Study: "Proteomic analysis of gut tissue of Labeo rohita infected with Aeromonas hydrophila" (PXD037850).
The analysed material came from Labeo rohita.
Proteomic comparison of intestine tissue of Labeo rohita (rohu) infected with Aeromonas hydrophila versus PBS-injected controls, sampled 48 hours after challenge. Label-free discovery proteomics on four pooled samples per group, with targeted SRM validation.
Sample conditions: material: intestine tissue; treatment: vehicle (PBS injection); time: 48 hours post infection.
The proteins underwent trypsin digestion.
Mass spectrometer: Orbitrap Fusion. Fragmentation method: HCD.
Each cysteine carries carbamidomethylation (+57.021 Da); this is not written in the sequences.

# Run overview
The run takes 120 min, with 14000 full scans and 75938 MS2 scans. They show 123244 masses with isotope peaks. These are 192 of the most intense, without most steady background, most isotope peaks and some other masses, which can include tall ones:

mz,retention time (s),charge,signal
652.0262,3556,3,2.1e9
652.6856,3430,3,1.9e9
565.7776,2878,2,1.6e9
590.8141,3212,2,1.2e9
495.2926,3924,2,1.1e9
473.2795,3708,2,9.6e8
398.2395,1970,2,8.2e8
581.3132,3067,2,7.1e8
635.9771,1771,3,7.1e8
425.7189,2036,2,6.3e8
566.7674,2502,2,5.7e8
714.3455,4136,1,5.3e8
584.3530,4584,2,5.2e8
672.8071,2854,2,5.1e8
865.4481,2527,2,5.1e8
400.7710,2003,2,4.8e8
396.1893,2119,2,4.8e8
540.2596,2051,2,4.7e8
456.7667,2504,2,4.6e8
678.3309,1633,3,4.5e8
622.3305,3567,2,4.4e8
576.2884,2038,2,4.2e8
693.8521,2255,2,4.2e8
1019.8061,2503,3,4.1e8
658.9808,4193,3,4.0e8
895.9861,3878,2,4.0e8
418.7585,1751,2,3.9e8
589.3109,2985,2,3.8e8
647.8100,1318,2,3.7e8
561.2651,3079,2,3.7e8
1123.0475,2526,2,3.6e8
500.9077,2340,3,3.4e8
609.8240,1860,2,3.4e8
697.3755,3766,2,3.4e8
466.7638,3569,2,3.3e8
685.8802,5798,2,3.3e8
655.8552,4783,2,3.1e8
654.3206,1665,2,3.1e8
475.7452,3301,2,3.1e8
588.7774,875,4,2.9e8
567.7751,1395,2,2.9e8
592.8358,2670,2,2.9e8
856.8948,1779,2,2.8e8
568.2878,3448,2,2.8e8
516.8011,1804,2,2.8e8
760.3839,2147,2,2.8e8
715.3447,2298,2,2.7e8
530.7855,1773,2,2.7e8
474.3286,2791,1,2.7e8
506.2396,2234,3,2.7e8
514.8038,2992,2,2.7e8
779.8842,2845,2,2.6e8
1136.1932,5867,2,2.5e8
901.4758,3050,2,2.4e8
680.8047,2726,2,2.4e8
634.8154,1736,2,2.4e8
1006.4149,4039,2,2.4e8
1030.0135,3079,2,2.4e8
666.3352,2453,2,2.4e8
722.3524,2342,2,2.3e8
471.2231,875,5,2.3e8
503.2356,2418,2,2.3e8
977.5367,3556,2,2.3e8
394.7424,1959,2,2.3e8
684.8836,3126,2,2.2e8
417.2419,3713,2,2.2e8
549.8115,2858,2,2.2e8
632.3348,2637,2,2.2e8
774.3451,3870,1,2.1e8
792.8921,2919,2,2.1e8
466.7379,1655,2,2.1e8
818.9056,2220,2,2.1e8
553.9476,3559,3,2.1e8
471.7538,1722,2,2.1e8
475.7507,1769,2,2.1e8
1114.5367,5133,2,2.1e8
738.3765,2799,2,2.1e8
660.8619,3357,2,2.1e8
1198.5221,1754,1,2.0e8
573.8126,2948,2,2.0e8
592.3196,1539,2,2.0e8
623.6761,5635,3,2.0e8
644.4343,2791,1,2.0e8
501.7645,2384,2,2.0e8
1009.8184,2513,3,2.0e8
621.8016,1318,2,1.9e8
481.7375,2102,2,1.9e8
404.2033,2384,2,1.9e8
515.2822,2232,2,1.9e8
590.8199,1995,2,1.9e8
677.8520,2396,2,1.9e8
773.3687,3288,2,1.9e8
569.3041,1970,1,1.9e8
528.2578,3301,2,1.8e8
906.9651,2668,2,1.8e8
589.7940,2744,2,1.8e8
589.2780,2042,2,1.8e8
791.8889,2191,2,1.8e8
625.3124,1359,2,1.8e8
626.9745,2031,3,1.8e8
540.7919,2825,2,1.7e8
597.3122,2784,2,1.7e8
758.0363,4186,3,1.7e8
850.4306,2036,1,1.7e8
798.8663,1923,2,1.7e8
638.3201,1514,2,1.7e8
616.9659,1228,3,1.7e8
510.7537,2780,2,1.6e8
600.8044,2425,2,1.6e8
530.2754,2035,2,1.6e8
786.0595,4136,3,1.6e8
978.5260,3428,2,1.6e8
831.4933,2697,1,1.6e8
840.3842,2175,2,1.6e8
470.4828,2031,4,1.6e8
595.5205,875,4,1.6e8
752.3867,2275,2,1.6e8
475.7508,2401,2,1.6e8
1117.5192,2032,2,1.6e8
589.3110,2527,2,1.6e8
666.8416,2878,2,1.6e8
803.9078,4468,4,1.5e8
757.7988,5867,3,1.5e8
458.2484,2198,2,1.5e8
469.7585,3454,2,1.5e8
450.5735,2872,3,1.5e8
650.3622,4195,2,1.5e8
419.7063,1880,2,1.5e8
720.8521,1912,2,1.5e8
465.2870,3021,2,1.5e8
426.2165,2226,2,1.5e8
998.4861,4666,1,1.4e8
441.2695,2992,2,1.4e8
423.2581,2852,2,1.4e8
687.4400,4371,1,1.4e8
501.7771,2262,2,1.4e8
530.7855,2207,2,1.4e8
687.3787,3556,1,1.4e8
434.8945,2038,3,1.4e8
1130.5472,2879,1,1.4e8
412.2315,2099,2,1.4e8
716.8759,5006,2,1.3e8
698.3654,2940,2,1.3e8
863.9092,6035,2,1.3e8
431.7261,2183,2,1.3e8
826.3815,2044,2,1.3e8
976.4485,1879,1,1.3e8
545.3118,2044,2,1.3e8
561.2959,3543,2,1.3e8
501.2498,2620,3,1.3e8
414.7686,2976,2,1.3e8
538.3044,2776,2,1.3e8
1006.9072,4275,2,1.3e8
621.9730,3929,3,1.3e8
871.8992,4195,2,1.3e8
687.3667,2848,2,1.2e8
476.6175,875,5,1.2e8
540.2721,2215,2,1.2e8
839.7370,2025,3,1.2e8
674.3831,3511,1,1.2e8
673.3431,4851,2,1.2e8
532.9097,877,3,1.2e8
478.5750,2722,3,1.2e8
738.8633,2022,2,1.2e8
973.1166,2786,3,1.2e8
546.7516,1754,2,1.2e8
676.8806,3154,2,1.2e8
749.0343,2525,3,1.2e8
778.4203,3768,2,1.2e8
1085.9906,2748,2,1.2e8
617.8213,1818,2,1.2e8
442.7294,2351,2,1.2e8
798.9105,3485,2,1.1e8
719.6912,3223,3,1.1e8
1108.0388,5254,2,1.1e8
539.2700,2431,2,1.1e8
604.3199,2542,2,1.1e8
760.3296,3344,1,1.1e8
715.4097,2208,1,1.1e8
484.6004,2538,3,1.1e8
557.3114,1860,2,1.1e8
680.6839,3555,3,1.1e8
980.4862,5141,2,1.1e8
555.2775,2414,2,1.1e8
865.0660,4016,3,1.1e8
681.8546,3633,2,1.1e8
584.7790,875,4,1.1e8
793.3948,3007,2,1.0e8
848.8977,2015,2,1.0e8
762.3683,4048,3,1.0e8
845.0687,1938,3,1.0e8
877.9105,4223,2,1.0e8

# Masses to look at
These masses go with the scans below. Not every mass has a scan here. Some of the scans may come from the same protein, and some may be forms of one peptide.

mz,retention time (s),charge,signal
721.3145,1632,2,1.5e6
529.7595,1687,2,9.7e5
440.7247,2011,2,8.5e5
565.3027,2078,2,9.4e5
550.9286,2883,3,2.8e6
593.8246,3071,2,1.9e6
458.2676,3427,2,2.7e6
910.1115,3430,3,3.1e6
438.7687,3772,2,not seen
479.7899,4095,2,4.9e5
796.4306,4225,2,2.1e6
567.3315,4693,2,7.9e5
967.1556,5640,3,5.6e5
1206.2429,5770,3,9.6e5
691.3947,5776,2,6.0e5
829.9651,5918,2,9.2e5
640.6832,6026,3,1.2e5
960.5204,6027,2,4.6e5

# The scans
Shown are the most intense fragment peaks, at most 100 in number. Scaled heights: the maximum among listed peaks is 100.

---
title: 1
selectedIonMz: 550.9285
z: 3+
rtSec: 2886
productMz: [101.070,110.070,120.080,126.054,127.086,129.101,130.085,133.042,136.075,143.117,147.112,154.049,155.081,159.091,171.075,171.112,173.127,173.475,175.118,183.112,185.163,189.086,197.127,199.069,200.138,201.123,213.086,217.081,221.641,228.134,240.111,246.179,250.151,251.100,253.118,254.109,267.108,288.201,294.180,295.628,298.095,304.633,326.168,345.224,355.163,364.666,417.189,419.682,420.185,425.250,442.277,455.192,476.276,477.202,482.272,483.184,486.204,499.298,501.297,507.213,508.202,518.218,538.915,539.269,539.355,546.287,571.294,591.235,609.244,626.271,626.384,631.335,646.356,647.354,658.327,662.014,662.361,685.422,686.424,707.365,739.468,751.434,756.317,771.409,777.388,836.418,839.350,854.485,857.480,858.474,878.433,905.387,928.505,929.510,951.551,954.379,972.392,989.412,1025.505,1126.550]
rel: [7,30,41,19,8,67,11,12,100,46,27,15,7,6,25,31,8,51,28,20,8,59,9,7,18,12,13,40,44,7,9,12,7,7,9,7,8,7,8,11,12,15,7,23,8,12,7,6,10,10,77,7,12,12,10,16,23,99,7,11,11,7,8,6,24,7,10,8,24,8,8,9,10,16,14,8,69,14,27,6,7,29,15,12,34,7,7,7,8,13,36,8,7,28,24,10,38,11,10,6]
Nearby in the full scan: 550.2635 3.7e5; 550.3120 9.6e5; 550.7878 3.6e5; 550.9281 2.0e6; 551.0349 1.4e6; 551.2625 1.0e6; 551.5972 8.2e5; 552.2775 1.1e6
Best hit: QVCHTFTDYGPGLR, probability 99%
From: F-box only 2-like protein (ROHU_006486, A0A498MNL5)
Ions assigned: a1 = 101.07, immonium H = 110.07, immonium F = 120.08, int. GP-CO = 127.09, immonium C(cam) = 133.04, immonium Y = 136.08, int. GL-CO = 143.12, int. GP = 155.08, int. GL = 171.11, y1 = 175.12, int. TD-CO = 189.09, int. TD-H2O = 199.07, a2 = 200.14, int. TD = 217.08, y4++ = 221.64, b2 = 228.13, y5++ = 250.15, b4-H2O++ = 254.11, y2 = 288.20, int. CH = 298.10, b5-H2O++ = 304.63, y3 = 345.22, y4-NH3 = 425.25, y4 = 442.28, y5-NH3 = 482.27, b8-H2O++ = 486.20, y5 = 499.30, b4-H2O = 507.21, b5-NH3 = 609.24, b5 = 626.27, y6 = 662.36, b6-NH3 = 756.32, y7 = 777.39, y8 = 878.43, b8-NH3 = 972.39, b8 = 989.41, y9 = 1025.51, y10 = 1126.55

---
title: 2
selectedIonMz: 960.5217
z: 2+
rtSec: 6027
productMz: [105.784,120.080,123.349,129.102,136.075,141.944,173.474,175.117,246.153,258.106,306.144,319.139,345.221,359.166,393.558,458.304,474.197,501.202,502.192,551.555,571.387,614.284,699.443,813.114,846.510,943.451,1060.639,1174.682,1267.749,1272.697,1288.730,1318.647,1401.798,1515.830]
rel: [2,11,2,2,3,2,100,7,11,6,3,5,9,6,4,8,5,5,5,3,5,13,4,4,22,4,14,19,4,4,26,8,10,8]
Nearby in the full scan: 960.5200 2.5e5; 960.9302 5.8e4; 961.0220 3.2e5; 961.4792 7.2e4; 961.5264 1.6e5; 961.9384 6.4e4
Best hit: EAGFNLNNTIFQLLVAR, probability 99%
From: Calpain-2 catalytic subunit-like protein (ROHU_023426, A0A498MM72)
Ions assigned: immonium F = 120.08, y1 = 175.12, y2 = 246.15, b3 = 258.11, int. GFN = 319.14, y3 = 345.22, y4 = 458.30, b5-H2O = 501.20, b5-NH3 = 502.19, y5 = 571.39, b6-H2O = 614.28, y6 = 699.44, y7 = 846.51, y9 = 1060.64, y10 = 1174.68, y11 = 1288.73, y12 = 1401.80

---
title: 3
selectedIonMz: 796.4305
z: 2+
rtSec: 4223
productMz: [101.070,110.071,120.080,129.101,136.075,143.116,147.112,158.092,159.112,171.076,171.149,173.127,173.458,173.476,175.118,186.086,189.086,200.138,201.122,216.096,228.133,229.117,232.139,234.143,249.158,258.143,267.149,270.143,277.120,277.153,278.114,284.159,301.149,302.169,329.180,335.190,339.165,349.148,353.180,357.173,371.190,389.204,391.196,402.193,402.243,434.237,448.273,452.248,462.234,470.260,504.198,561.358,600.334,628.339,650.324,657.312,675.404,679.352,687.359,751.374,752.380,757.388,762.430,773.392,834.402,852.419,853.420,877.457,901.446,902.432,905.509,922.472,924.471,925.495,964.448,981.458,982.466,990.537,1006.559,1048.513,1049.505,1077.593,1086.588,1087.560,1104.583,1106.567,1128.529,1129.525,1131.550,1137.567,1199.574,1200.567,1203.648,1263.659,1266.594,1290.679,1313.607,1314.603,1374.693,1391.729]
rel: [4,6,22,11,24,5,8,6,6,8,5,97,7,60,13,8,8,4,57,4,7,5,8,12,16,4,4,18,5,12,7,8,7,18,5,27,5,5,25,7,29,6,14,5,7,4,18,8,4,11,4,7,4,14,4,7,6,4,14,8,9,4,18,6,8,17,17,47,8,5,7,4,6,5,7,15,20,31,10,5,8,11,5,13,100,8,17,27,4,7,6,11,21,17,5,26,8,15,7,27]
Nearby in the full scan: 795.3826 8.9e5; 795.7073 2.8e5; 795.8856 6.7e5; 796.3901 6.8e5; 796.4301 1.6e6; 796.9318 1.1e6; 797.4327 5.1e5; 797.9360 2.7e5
Best hit: SITSVNLDSNLLTSK, probability 99%
From: Mitochondrial import inner membrane translocase subunit Tim17-A (H4Q32_023425, A0ABQ8M995)
Ions assigned: y1-H2O = 129.10, y1 = 147.11, int. TS-H2O = 171.08, a2 = 173.13, int. TS = 189.09, int. NL-CO = 200.14, b2 = 201.12, int. NL = 228.13, int. LD = 229.12, y2 = 234.14, b3-H2O = 284.16, int. SVN = 301.15, b3 = 302.17, y3 = 335.19, b4-H2O = 371.19, b4 = 389.20, int. TSVN = 402.19, y4 = 448.27, b5-H2O = 470.26, y5 = 561.36, y6 = 675.40, y13-H2O++ = 687.36, y7 = 762.43, y8 = 877.46, y9 = 990.54, y10-NH3 = 1087.56, y10 = 1104.58, y11 = 1203.65, y12 = 1290.68, y13-NH3 = 1374.69, y13 = 1391.73

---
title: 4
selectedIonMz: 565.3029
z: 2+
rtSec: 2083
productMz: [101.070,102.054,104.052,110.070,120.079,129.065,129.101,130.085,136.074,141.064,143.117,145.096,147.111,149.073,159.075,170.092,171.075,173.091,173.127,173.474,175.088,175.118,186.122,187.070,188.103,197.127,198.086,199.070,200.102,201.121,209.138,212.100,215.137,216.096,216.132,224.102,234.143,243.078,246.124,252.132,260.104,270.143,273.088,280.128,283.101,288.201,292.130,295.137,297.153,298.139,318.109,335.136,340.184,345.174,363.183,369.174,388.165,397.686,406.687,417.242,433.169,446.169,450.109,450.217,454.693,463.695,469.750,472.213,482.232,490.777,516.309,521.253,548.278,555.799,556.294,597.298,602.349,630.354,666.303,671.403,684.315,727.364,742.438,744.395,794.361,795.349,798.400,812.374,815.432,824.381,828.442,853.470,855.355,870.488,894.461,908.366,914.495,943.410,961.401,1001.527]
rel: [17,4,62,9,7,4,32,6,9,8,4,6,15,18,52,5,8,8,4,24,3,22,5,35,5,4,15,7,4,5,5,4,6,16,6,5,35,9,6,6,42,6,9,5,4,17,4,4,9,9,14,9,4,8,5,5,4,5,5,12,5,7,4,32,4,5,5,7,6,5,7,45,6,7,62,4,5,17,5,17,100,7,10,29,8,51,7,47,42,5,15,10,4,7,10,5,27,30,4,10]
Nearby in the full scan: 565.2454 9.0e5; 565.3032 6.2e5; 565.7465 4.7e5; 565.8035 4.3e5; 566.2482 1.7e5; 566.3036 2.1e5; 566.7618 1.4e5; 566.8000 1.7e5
Best hit: QSVANNVEIR, probability 99%
From: Cyclin-dependent kinase 4 inhibitor D (ROHU_016178, A0A498NL71)
Ions assigned: a1 = 101.07, immonium E = 102.05, y1 = 175.12, a2 = 188.10, b2-H2O = 198.09, b2-NH3 = 199.07, b2 = 216.10, y2 = 288.20, b3-H2O = 297.15, b3-NH3 = 298.14, b4-NH3 = 369.17, y3 = 417.24, b5-H2O = 482.23, y4 = 516.31, p-H2O++ = 556.29, y5 = 630.35, y6-NH3 = 727.36, y6 = 744.40, y7-NH3 = 798.40, y7 = 815.43, b8-H2O = 824.38, y8 = 914.50, y9 = 1001.53
Further peaks fit a co-eluting peptide: DAMQYASESK (2+), giving y1 = 147.11, b2 = 187.07, y2 = 234.14, b3 = 318.11, y3 = 363.18, b4 = 446.17, y4 = 450.22, y5 = 521.25, y6 = 684.32, y7 = 812.37, y8 = 943.41

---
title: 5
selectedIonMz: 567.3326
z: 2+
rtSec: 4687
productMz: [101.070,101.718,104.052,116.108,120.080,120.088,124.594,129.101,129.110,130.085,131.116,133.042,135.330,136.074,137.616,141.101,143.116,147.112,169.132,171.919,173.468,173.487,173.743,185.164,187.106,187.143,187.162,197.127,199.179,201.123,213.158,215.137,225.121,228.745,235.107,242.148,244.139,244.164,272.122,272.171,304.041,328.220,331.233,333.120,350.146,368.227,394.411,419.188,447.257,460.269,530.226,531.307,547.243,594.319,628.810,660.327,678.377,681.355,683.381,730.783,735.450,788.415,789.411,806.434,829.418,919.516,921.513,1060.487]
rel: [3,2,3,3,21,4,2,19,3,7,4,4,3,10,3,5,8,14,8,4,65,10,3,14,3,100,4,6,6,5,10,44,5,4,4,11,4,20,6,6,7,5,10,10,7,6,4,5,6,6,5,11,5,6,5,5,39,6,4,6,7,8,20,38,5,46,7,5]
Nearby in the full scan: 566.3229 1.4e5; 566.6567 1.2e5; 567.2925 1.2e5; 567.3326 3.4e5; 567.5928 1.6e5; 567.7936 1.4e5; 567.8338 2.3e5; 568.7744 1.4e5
Best hit: TLIQFAEALK, probability 99%
From: Mitochondrial import inner membrane translocase subunit Tim17-A (H4Q32_023425, A0ABQ8M995)
Ions assigned: immonium Q = 101.07, immonium F = 120.08, y1-H2O = 129.10, y1-NH3 = 130.09, y1 = 147.11, a2 = 187.14, b2-H2O = 197.13, b2 = 215.14, int. IQ = 242.15, int. AEA = 272.12, b3 = 328.22, y3 = 331.23, int. FAEA = 419.19, y4 = 460.27, y5 = 531.31, y6 = 678.38, y7-NH3 = 789.41, y7 = 806.43, y8 = 919.52

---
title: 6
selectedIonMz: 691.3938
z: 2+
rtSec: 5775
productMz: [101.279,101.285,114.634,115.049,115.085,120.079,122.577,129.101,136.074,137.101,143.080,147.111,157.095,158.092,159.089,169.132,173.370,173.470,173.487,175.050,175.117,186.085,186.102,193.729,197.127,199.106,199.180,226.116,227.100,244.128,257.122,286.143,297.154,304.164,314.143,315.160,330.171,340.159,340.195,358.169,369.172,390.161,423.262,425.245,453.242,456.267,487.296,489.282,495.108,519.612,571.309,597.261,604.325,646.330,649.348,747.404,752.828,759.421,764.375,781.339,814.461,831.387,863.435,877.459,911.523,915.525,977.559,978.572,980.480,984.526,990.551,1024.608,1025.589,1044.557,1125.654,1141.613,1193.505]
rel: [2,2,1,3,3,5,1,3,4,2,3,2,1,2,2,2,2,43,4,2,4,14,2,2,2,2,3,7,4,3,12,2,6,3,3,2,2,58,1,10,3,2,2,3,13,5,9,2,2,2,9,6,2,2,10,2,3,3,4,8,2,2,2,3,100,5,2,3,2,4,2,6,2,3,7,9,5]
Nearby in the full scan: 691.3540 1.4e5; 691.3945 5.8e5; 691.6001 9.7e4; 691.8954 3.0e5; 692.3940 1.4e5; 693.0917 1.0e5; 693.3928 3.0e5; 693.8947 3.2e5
Best hit: [Carbamyl]-AAATIPVLDLAQR, probability 85% / something else, probability 15%
From: NADH dehydrogenase [ubiquinone] flavoprotein 2, mitochondrial (ROHU_021711, A0A498N051)
Ions assigned: b1 = 115.05, int. AA-CO = 115.09, int. AA = 143.08, a2 = 158.09, int. PV-CO = 169.13, y1 = 175.12, b2 = 186.09, int. PV = 197.13, int. AAT-H2O = 226.12, int. AAT = 244.13, b3 = 257.12, b4-H2O = 340.16, b4 = 358.17, b5-H2O = 453.24, y8++ = 456.27, y4 = 487.30, y8 = 911.52, b10-H2O = 990.55, y9 = 1024.61, y10 = 1125.65

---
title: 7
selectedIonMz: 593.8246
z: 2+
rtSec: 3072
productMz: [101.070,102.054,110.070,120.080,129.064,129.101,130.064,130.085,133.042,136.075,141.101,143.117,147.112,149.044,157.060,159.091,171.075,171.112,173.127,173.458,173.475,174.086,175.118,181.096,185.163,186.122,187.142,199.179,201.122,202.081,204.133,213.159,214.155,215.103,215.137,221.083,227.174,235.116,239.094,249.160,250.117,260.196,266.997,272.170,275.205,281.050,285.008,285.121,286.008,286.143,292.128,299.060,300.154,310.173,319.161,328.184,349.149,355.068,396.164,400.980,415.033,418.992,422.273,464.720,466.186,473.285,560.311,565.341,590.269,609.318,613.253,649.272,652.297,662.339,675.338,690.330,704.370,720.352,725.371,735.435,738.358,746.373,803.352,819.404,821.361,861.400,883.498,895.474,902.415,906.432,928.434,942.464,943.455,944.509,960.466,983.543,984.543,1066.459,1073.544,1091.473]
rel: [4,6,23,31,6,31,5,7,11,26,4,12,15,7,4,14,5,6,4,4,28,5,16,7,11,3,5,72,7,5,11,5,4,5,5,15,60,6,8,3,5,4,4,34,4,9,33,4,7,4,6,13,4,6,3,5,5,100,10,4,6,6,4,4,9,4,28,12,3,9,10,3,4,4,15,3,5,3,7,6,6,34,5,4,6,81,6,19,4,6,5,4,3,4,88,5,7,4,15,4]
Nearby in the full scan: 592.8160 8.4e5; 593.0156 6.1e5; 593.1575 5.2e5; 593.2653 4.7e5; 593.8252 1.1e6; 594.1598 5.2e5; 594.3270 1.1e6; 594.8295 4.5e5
Best hit: ILVDADSGLQR, probability 99%
From: Constitutive coactivator of PPAR-gamma-like protein 2 (H4Q32_015872, A0ABQ8LGK9)
Ions assigned: immonium Q = 101.07, y1 = 175.12, a2 = 199.18, b2 = 227.17, int. LVD = 328.18, y4 = 473.29, y5 = 560.31, b6-H2O = 609.32, y6 = 675.34, y7 = 746.37, y8 = 861.40, y9-H2O = 942.46, y9 = 960.47, y10 = 1073.54

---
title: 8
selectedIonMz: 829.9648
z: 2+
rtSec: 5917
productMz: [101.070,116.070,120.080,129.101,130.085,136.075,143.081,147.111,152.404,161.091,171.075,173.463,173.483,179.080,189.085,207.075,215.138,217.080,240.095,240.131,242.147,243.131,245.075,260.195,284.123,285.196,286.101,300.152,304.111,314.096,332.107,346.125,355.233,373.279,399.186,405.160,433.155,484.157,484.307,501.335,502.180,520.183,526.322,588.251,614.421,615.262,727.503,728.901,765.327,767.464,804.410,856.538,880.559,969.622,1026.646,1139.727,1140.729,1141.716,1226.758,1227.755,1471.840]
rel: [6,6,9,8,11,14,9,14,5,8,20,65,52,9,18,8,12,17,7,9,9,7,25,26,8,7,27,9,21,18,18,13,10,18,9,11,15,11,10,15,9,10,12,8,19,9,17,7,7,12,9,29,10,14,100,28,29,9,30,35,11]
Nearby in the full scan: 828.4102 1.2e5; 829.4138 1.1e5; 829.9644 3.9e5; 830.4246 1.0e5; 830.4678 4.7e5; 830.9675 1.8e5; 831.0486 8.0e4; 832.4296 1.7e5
Best hit: STDESLGLEILQIIK, probability 99%
From: Signal recognition particle subunit SRP68 (H4Q32_011990, A0ABQ8MKS7)
Ions assigned: immonium Q = 101.07, y1-H2O = 129.10, y1-NH3 = 130.09, y1 = 147.11, a2 = 161.09, b2-H2O = 171.08, b2 = 189.09, int. LE-CO = 215.14, int. TD = 217.08, int. LQ = 242.15, int. LE = 243.13, int. DE = 245.08, y2 = 260.20, b3-H2O = 286.10, int. GLE = 300.15, b3 = 304.11, int. DES-H2O = 314.10, int. DES = 332.11, int. ILQ = 355.23, y3 = 373.28, a4 = 405.16, b4 = 433.16, y4-NH3 = 484.31, y4 = 501.34, b5 = 520.18, y5 = 614.42, b6-H2O = 615.26, y6 = 727.50, y7 = 856.54, y8 = 969.62, y9 = 1026.65, y10 = 1139.73, y10 iso1 = 1140.73, y11 = 1226.76, y11 iso1 = 1227.76

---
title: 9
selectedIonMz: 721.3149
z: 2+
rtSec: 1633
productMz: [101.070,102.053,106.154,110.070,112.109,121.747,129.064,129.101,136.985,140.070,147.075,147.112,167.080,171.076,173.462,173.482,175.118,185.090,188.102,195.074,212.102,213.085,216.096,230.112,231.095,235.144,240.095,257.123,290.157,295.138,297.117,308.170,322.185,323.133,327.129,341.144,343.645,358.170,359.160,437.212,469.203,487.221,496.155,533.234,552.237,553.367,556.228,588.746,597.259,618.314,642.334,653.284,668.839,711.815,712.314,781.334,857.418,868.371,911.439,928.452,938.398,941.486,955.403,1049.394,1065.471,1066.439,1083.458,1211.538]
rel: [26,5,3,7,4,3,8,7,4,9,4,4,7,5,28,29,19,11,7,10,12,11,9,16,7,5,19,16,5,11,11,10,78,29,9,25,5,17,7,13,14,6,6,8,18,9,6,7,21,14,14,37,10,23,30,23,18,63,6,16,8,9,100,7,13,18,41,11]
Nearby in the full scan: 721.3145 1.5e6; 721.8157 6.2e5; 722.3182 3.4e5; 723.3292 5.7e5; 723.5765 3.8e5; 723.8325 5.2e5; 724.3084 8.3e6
Best hit: ETQQSSQTDDFR, probability 99%
From: Mitochondrial import inner membrane translocase subunit Tim17-A (H4Q32_023425, A0ABQ8M995)
Ions assigned: immonium Q = 101.07, a1 = 102.05, y1 = 175.12, int. QS-CO = 188.10, int. TQ-H2O = 212.10, b2-H2O = 213.09, int. QS = 216.10, int. TQ = 230.11, b2 = 231.10, int. QQ = 257.12, y2 = 322.19, b3-H2O = 341.14, int. TQQ = 358.17, y3 = 437.21, b4-H2O = 469.20, y9-H2O++ = 533.23, y4 = 552.24, b5-H2O = 556.23, y10-H2O++ = 597.26, y5 = 653.28, y6 = 781.33, y7 = 868.37, y8 = 955.40, y9-NH3 = 1066.44, y9 = 1083.46

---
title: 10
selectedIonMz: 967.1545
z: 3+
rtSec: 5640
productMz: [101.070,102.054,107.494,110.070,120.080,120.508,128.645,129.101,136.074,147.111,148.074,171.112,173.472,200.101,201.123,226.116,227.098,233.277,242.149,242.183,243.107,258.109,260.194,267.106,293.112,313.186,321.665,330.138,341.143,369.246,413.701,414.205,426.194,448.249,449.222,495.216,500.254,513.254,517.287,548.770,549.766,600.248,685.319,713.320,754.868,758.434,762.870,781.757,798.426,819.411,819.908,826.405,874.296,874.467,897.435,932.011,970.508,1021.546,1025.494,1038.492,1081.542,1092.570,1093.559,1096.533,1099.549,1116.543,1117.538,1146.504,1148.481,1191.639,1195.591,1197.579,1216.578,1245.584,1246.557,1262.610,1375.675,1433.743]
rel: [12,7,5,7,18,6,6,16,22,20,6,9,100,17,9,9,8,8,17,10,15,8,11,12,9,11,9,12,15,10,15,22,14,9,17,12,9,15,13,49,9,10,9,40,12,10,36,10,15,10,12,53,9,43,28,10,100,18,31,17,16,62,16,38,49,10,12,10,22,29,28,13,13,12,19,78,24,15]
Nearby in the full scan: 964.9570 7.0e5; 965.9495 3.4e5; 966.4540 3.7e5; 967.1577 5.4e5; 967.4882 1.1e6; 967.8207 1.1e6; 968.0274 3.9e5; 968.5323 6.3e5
Best hit: HELDAFLAQAVSNQLYEPDQLQELK, probability 99%
From: Constitutive coactivator of PPAR-gamma-like protein 2 (H4Q32_015872, A0ABQ8LGK9)
Ions assigned: immonium Q = 101.07, immonium E = 102.05, immonium H = 110.07, immonium F = 120.08, y1-H2O = 129.10, immonium Y = 136.07, y1 = 147.11, int. AQ = 200.10, int. EP = 227.10, y2-H2O = 242.18, int. NQ = 243.11, y2 = 260.19, b2 = 267.11, int. YE = 293.11, int. LAQ = 313.19, int. SNQ = 330.14, int. PDQ = 341.14, b7++ = 413.70, b8++ = 449.22, b4 = 495.22, b9++ = 513.25, y4 = 517.29, b10++ = 548.77, a6 = 685.32, b6 = 713.32, y6 = 758.43, b14++ = 762.87, b15++ = 819.41, b15++ iso1 = 819.91, b7 = 826.41, b8 = 897.44, y8 = 970.51, b9 = 1025.49, y9-H2O = 1081.54, b10 = 1096.53, y9 = 1099.55, b11 = 1195.59, y10-NH3 = 1245.58, y10 = 1262.61
Further peaks fit a co-eluting peptide: LGAIFNQVAFPLQYTPR (2+), giving b2 = 171.11, b3 = 242.15, y7 = 874.47, y9 = 1092.57, y10 = 1191.64, y12 = 1433.74

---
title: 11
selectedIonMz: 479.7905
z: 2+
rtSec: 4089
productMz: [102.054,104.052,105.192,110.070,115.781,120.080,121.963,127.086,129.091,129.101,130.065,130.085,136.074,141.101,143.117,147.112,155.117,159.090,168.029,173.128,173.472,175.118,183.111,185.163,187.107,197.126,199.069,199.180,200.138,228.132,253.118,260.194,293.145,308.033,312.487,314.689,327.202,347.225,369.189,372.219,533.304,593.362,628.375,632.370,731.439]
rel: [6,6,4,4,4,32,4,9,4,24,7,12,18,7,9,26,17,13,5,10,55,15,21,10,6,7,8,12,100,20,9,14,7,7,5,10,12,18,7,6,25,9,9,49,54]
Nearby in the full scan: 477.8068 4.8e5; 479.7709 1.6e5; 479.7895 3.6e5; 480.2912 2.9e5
Best hit: NLVVWSIK, probability 99%
From: Cyclin-dependent kinase 4 inhibitor D (ROHU_016178, A0A498NL71)
Ions assigned: y1-H2O = 129.10, y1-NH3 = 130.09, y1 = 147.11, immonium W = 159.09, a2 = 200.14, b2 = 228.13, y2 = 260.19, b3 = 327.20, y3 = 347.23, y4 = 533.30, y5 = 632.37, y6 = 731.44

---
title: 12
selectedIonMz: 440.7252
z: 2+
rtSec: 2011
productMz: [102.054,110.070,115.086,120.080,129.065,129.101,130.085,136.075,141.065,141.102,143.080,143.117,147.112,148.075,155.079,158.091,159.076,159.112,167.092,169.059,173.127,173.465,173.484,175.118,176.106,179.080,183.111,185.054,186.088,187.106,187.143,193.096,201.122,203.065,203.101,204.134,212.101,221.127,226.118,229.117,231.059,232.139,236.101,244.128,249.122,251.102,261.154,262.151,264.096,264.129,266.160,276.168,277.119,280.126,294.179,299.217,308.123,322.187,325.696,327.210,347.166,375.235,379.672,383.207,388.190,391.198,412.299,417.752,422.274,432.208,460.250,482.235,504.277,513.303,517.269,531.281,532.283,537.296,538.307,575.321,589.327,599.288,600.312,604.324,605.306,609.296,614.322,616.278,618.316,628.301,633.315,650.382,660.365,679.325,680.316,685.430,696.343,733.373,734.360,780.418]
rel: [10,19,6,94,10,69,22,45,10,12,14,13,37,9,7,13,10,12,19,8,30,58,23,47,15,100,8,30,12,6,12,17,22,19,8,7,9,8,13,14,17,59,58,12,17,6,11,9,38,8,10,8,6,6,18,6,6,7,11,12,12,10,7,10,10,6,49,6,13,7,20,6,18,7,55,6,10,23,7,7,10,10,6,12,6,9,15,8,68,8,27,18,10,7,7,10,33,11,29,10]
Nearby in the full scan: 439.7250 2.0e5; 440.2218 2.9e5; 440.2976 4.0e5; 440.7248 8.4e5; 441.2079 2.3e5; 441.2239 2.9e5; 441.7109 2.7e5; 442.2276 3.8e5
Best hit: DDLDKFK, probability 90%
Ions assigned: immonium F = 120.08, y1-H2O = 129.10, y1-NH3 = 130.09, y1 = 147.11, a2 = 203.07, b2 = 231.06, y2-H2O = 276.17, y2 = 294.18, y5++ = 325.70, y6++ = 383.21, y3 = 422.27, p-NH3++ = 432.21, y4 = 537.30, y5 = 650.38

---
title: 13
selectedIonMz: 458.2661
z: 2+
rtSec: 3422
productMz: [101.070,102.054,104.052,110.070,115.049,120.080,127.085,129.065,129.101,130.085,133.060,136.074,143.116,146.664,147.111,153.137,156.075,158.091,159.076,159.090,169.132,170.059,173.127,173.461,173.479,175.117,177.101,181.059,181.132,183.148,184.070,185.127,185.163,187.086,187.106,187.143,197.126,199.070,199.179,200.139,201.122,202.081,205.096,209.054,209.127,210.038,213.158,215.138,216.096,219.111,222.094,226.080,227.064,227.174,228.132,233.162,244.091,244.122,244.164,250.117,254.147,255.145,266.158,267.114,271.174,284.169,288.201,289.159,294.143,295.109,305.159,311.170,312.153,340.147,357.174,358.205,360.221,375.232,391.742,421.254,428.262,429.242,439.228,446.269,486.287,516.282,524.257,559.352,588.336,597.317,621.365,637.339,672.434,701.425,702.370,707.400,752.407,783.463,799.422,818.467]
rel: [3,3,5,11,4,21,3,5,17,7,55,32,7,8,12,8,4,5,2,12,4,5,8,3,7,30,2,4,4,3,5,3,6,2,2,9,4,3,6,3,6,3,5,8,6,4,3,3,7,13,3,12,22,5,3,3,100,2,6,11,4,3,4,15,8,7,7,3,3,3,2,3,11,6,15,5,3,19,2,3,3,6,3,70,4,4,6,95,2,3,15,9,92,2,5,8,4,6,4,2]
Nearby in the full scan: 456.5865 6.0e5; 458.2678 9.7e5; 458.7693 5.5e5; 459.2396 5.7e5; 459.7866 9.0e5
Best hit: DQLLASIR, probability 99%
From: Mitochondrial import inner membrane translocase subunit Tim17-A (H4Q32_023425, A0ABQ8M995)
Ions assigned: immonium Q = 101.07, y1-NH3 = 158.09, int. AS = 159.08, int. SI-CO = 173.13, y1 = 175.12, int. LA = 185.13, int. LL-CO = 199.18, int. SI = 201.12, a2 = 216.10, b2-H2O = 226.08, b2-NH3 = 227.06, int. LL = 227.17, b2 = 244.09, y2-NH3 = 271.17, y2 = 288.20, b3-NH3 = 340.15, b3 = 357.17, y3-NH3 = 358.21, y3 = 375.23, y7-H2O++ = 391.74, y4-H2O = 428.26, y4-NH3 = 429.24, y4 = 446.27, y5 = 559.35, y6 = 672.43, y7-NH3 = 783.46

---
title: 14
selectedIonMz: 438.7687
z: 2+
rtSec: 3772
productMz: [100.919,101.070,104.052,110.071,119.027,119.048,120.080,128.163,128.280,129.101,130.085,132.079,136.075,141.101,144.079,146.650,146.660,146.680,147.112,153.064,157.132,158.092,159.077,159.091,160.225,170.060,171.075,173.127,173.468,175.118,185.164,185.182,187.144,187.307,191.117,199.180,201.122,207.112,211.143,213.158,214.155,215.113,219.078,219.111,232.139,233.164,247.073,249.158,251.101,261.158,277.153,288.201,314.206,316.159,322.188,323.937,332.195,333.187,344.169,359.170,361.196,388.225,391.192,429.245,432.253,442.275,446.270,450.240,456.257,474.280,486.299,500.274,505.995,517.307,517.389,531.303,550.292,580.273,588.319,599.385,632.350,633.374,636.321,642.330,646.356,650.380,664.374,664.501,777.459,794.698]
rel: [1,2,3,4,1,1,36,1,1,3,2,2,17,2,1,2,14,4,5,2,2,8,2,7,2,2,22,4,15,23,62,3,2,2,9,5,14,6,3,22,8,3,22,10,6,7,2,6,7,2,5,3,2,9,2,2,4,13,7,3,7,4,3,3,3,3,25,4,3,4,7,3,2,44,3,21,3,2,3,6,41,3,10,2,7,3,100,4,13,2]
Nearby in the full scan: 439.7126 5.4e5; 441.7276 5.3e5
Best hit: VLFALTGR, probability 99%
From: Cyclin-dependent kinase 4 inhibitor D (ROHU_016178, A0A498NL71)
Ions assigned: immonium F = 120.08, y1-NH3 = 158.09, int. TG = 159.08, y1 = 175.12, a2 = 185.16, int. FA-CO = 191.12, b2 = 213.16, y2-NH3 = 215.11, int. FA = 219.11, y2 = 232.14, int. LF-CO = 233.16, int. LF = 261.16, y3-NH3 = 316.16, int. LFA = 332.20, y3 = 333.19, y4-NH3 = 429.25, y4 = 446.27, y5 = 517.31, y6 = 664.37, y7 = 777.46

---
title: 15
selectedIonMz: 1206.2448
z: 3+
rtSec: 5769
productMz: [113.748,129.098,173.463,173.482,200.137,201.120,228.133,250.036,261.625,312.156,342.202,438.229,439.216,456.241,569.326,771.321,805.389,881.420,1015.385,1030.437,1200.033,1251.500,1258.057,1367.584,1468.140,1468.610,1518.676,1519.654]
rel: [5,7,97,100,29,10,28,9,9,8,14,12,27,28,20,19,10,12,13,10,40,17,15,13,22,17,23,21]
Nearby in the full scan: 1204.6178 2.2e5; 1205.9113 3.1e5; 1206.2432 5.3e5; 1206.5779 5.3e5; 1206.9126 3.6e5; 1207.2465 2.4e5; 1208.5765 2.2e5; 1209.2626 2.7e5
Best hit: QVIDLLAEGYDPENLDIAQPAVHVEDWYCSR as its M+1 isotope, probability 60% / something else, probability 40%
From: F-box only 2-like protein (ROHU_006486, A0A498MNL5), if the peptide is right
Ions assigned: a2 = 200.14, b2 = 228.13, int. IDL = 342.20, b4-H2O = 438.23, b4-NH3 = 439.22, b4 = 456.24, b5 = 569.33, y5 = 771.32, y7 = 1015.39, y9 = 1251.50, y12 = 1518.68

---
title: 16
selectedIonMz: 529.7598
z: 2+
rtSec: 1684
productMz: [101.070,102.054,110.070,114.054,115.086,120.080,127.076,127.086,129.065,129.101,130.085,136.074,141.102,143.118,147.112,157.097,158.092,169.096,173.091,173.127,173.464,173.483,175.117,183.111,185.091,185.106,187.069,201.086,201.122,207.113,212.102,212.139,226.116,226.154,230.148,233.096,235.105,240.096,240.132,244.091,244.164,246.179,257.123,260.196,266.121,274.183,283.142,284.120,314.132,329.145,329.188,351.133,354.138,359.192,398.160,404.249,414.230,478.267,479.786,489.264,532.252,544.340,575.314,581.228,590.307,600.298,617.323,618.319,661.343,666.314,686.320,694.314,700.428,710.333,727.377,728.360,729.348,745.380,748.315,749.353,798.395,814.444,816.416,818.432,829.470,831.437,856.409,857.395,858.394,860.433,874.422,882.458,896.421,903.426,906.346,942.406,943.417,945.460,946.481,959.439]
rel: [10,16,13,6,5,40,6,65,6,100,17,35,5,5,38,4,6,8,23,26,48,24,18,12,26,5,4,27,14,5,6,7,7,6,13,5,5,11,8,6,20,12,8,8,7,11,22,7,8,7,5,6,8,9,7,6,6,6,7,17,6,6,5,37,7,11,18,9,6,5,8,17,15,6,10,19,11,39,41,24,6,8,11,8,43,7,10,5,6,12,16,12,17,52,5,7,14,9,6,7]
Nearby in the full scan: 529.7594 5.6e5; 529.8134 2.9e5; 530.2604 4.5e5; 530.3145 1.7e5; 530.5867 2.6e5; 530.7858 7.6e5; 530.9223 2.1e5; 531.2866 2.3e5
Best hit: [Acetyl]-AAEQQNEVK, probability 99%
From: Signal recognition particle subunit SRP68 (H4Q32_011990, A0ABQ8MKS7)
Ions assigned: immonium Q = 101.07, immonium E = 102.05, b1 = 114.05, y1-H2O = 129.10, y1-NH3 = 130.09, y1 = 147.11, a2 = 157.10, b2 = 185.09, y2 = 246.18, b3 = 314.13, y4 = 489.26, y5-NH3 = 600.30, y5 = 617.32, y6-H2O = 727.38, y6-NH3 = 728.36, y6 = 745.38, y7-H2O = 856.41, y7-NH3 = 857.40, y7-NH3 iso1 = 858.39, y7 = 874.42, y8 = 945.46

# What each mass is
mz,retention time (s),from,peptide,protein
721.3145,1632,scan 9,ETQQSSQTDDFR,Mitochondrial import inner membrane translocase subunit Tim17-A (A0ABQ8M995)
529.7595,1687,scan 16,[Acetyl]-AAEQQNEVK,Signal recognition particle subunit SRP68 (A0ABQ8MKS7)
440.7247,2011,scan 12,DDLDKFK,-
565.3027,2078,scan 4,QSVANNVEIR,Cyclin-dependent kinase 4 inhibitor D (A0A498NL71)
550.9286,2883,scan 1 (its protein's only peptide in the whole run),QVCHTFTDYGPGLR,F-box only 2-like protein (A0A498MNL5) (rests on one peptide)
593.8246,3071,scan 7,ILVDADSGLQR,Constitutive coactivator of PPAR-gamma-like protein 2 (A0ABQ8LGK9)
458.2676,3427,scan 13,DQLLASIR,Mitochondrial import inner membrane translocase subunit Tim17-A (A0ABQ8M995)
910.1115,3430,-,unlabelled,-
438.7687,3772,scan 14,VLFALTGR,Cyclin-dependent kinase 4 inhibitor D (A0A498NL71)
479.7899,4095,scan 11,NLVVWSIK,Cyclin-dependent kinase 4 inhibitor D (A0A498NL71)
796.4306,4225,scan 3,SITSVNLDSNLLTSK,Mitochondrial import inner membrane translocase subunit Tim17-A (A0ABQ8M995)
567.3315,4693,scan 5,TLIQFAEALK,Mitochondrial import inner membrane translocase subunit Tim17-A (A0ABQ8M995)
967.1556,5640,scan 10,HELDAFLAQAVSNQLYEPDQLQELK,Constitutive coactivator of PPAR-gamma-like protein 2 (A0ABQ8LGK9)
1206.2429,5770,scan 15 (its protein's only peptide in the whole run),QVIDLLAEGYDPENLDIAQPAVHVEDWYCSR as its M+1 isotope (uncertain),"F-box only 2-like protein (A0A498MNL5), if the peptide is right (rests on one peptide)"
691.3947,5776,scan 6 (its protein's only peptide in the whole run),[Carbamyl]-AAATIPVLDLAQR,"NADH dehydrogenase [ubiquinone] flavoprotein 2, mitochondrial (A0A498N051) (rests on one peptide)"
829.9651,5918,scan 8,STDESLGLEILQIIK,Signal recognition particle subunit SRP68 (A0ABQ8MKS7)
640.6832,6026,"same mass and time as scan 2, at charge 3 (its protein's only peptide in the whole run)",EAGFNLNNTIFQLLVAR,Calpain-2 catalytic subunit-like protein (A0A498MM72) (rests on one peptide)
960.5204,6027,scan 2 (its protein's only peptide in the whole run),EAGFNLNNTIFQLLVAR,Calpain-2 catalytic subunit-like protein (A0A498MM72) (rests on one peptide)

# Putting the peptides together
- Scans 3, 5, 9 and 13: 4 peptides of Mitochondrial import inner membrane translocase subunit Tim17-A (H4Q32_023425, A0ABQ8M995). These scans cover residues 69-80, 413-422, 454-468 and 660-667 of its 958 residues.
- Scans 4, 11 and 14: 3 peptides of Cyclin-dependent kinase 4 inhibitor D (ROHU_016178, A0A498NL71). These scans cover residues 155-162, 241-250 and 276-283 of its 536 residues.
- Scans 7 and 10: 2 peptides of Constitutive coactivator of PPAR-gamma-like protein 2 (H4Q32_015872, A0ABQ8LGK9). These scans cover residues 61-71 and 719-743 of its 1045 residues.
- Scans 8 and 16: 2 peptides of Signal recognition particle subunit SRP68 (H4Q32_011990, A0ABQ8MKS7). These scans cover residues 2-10 and 21-35 of its 594 residues.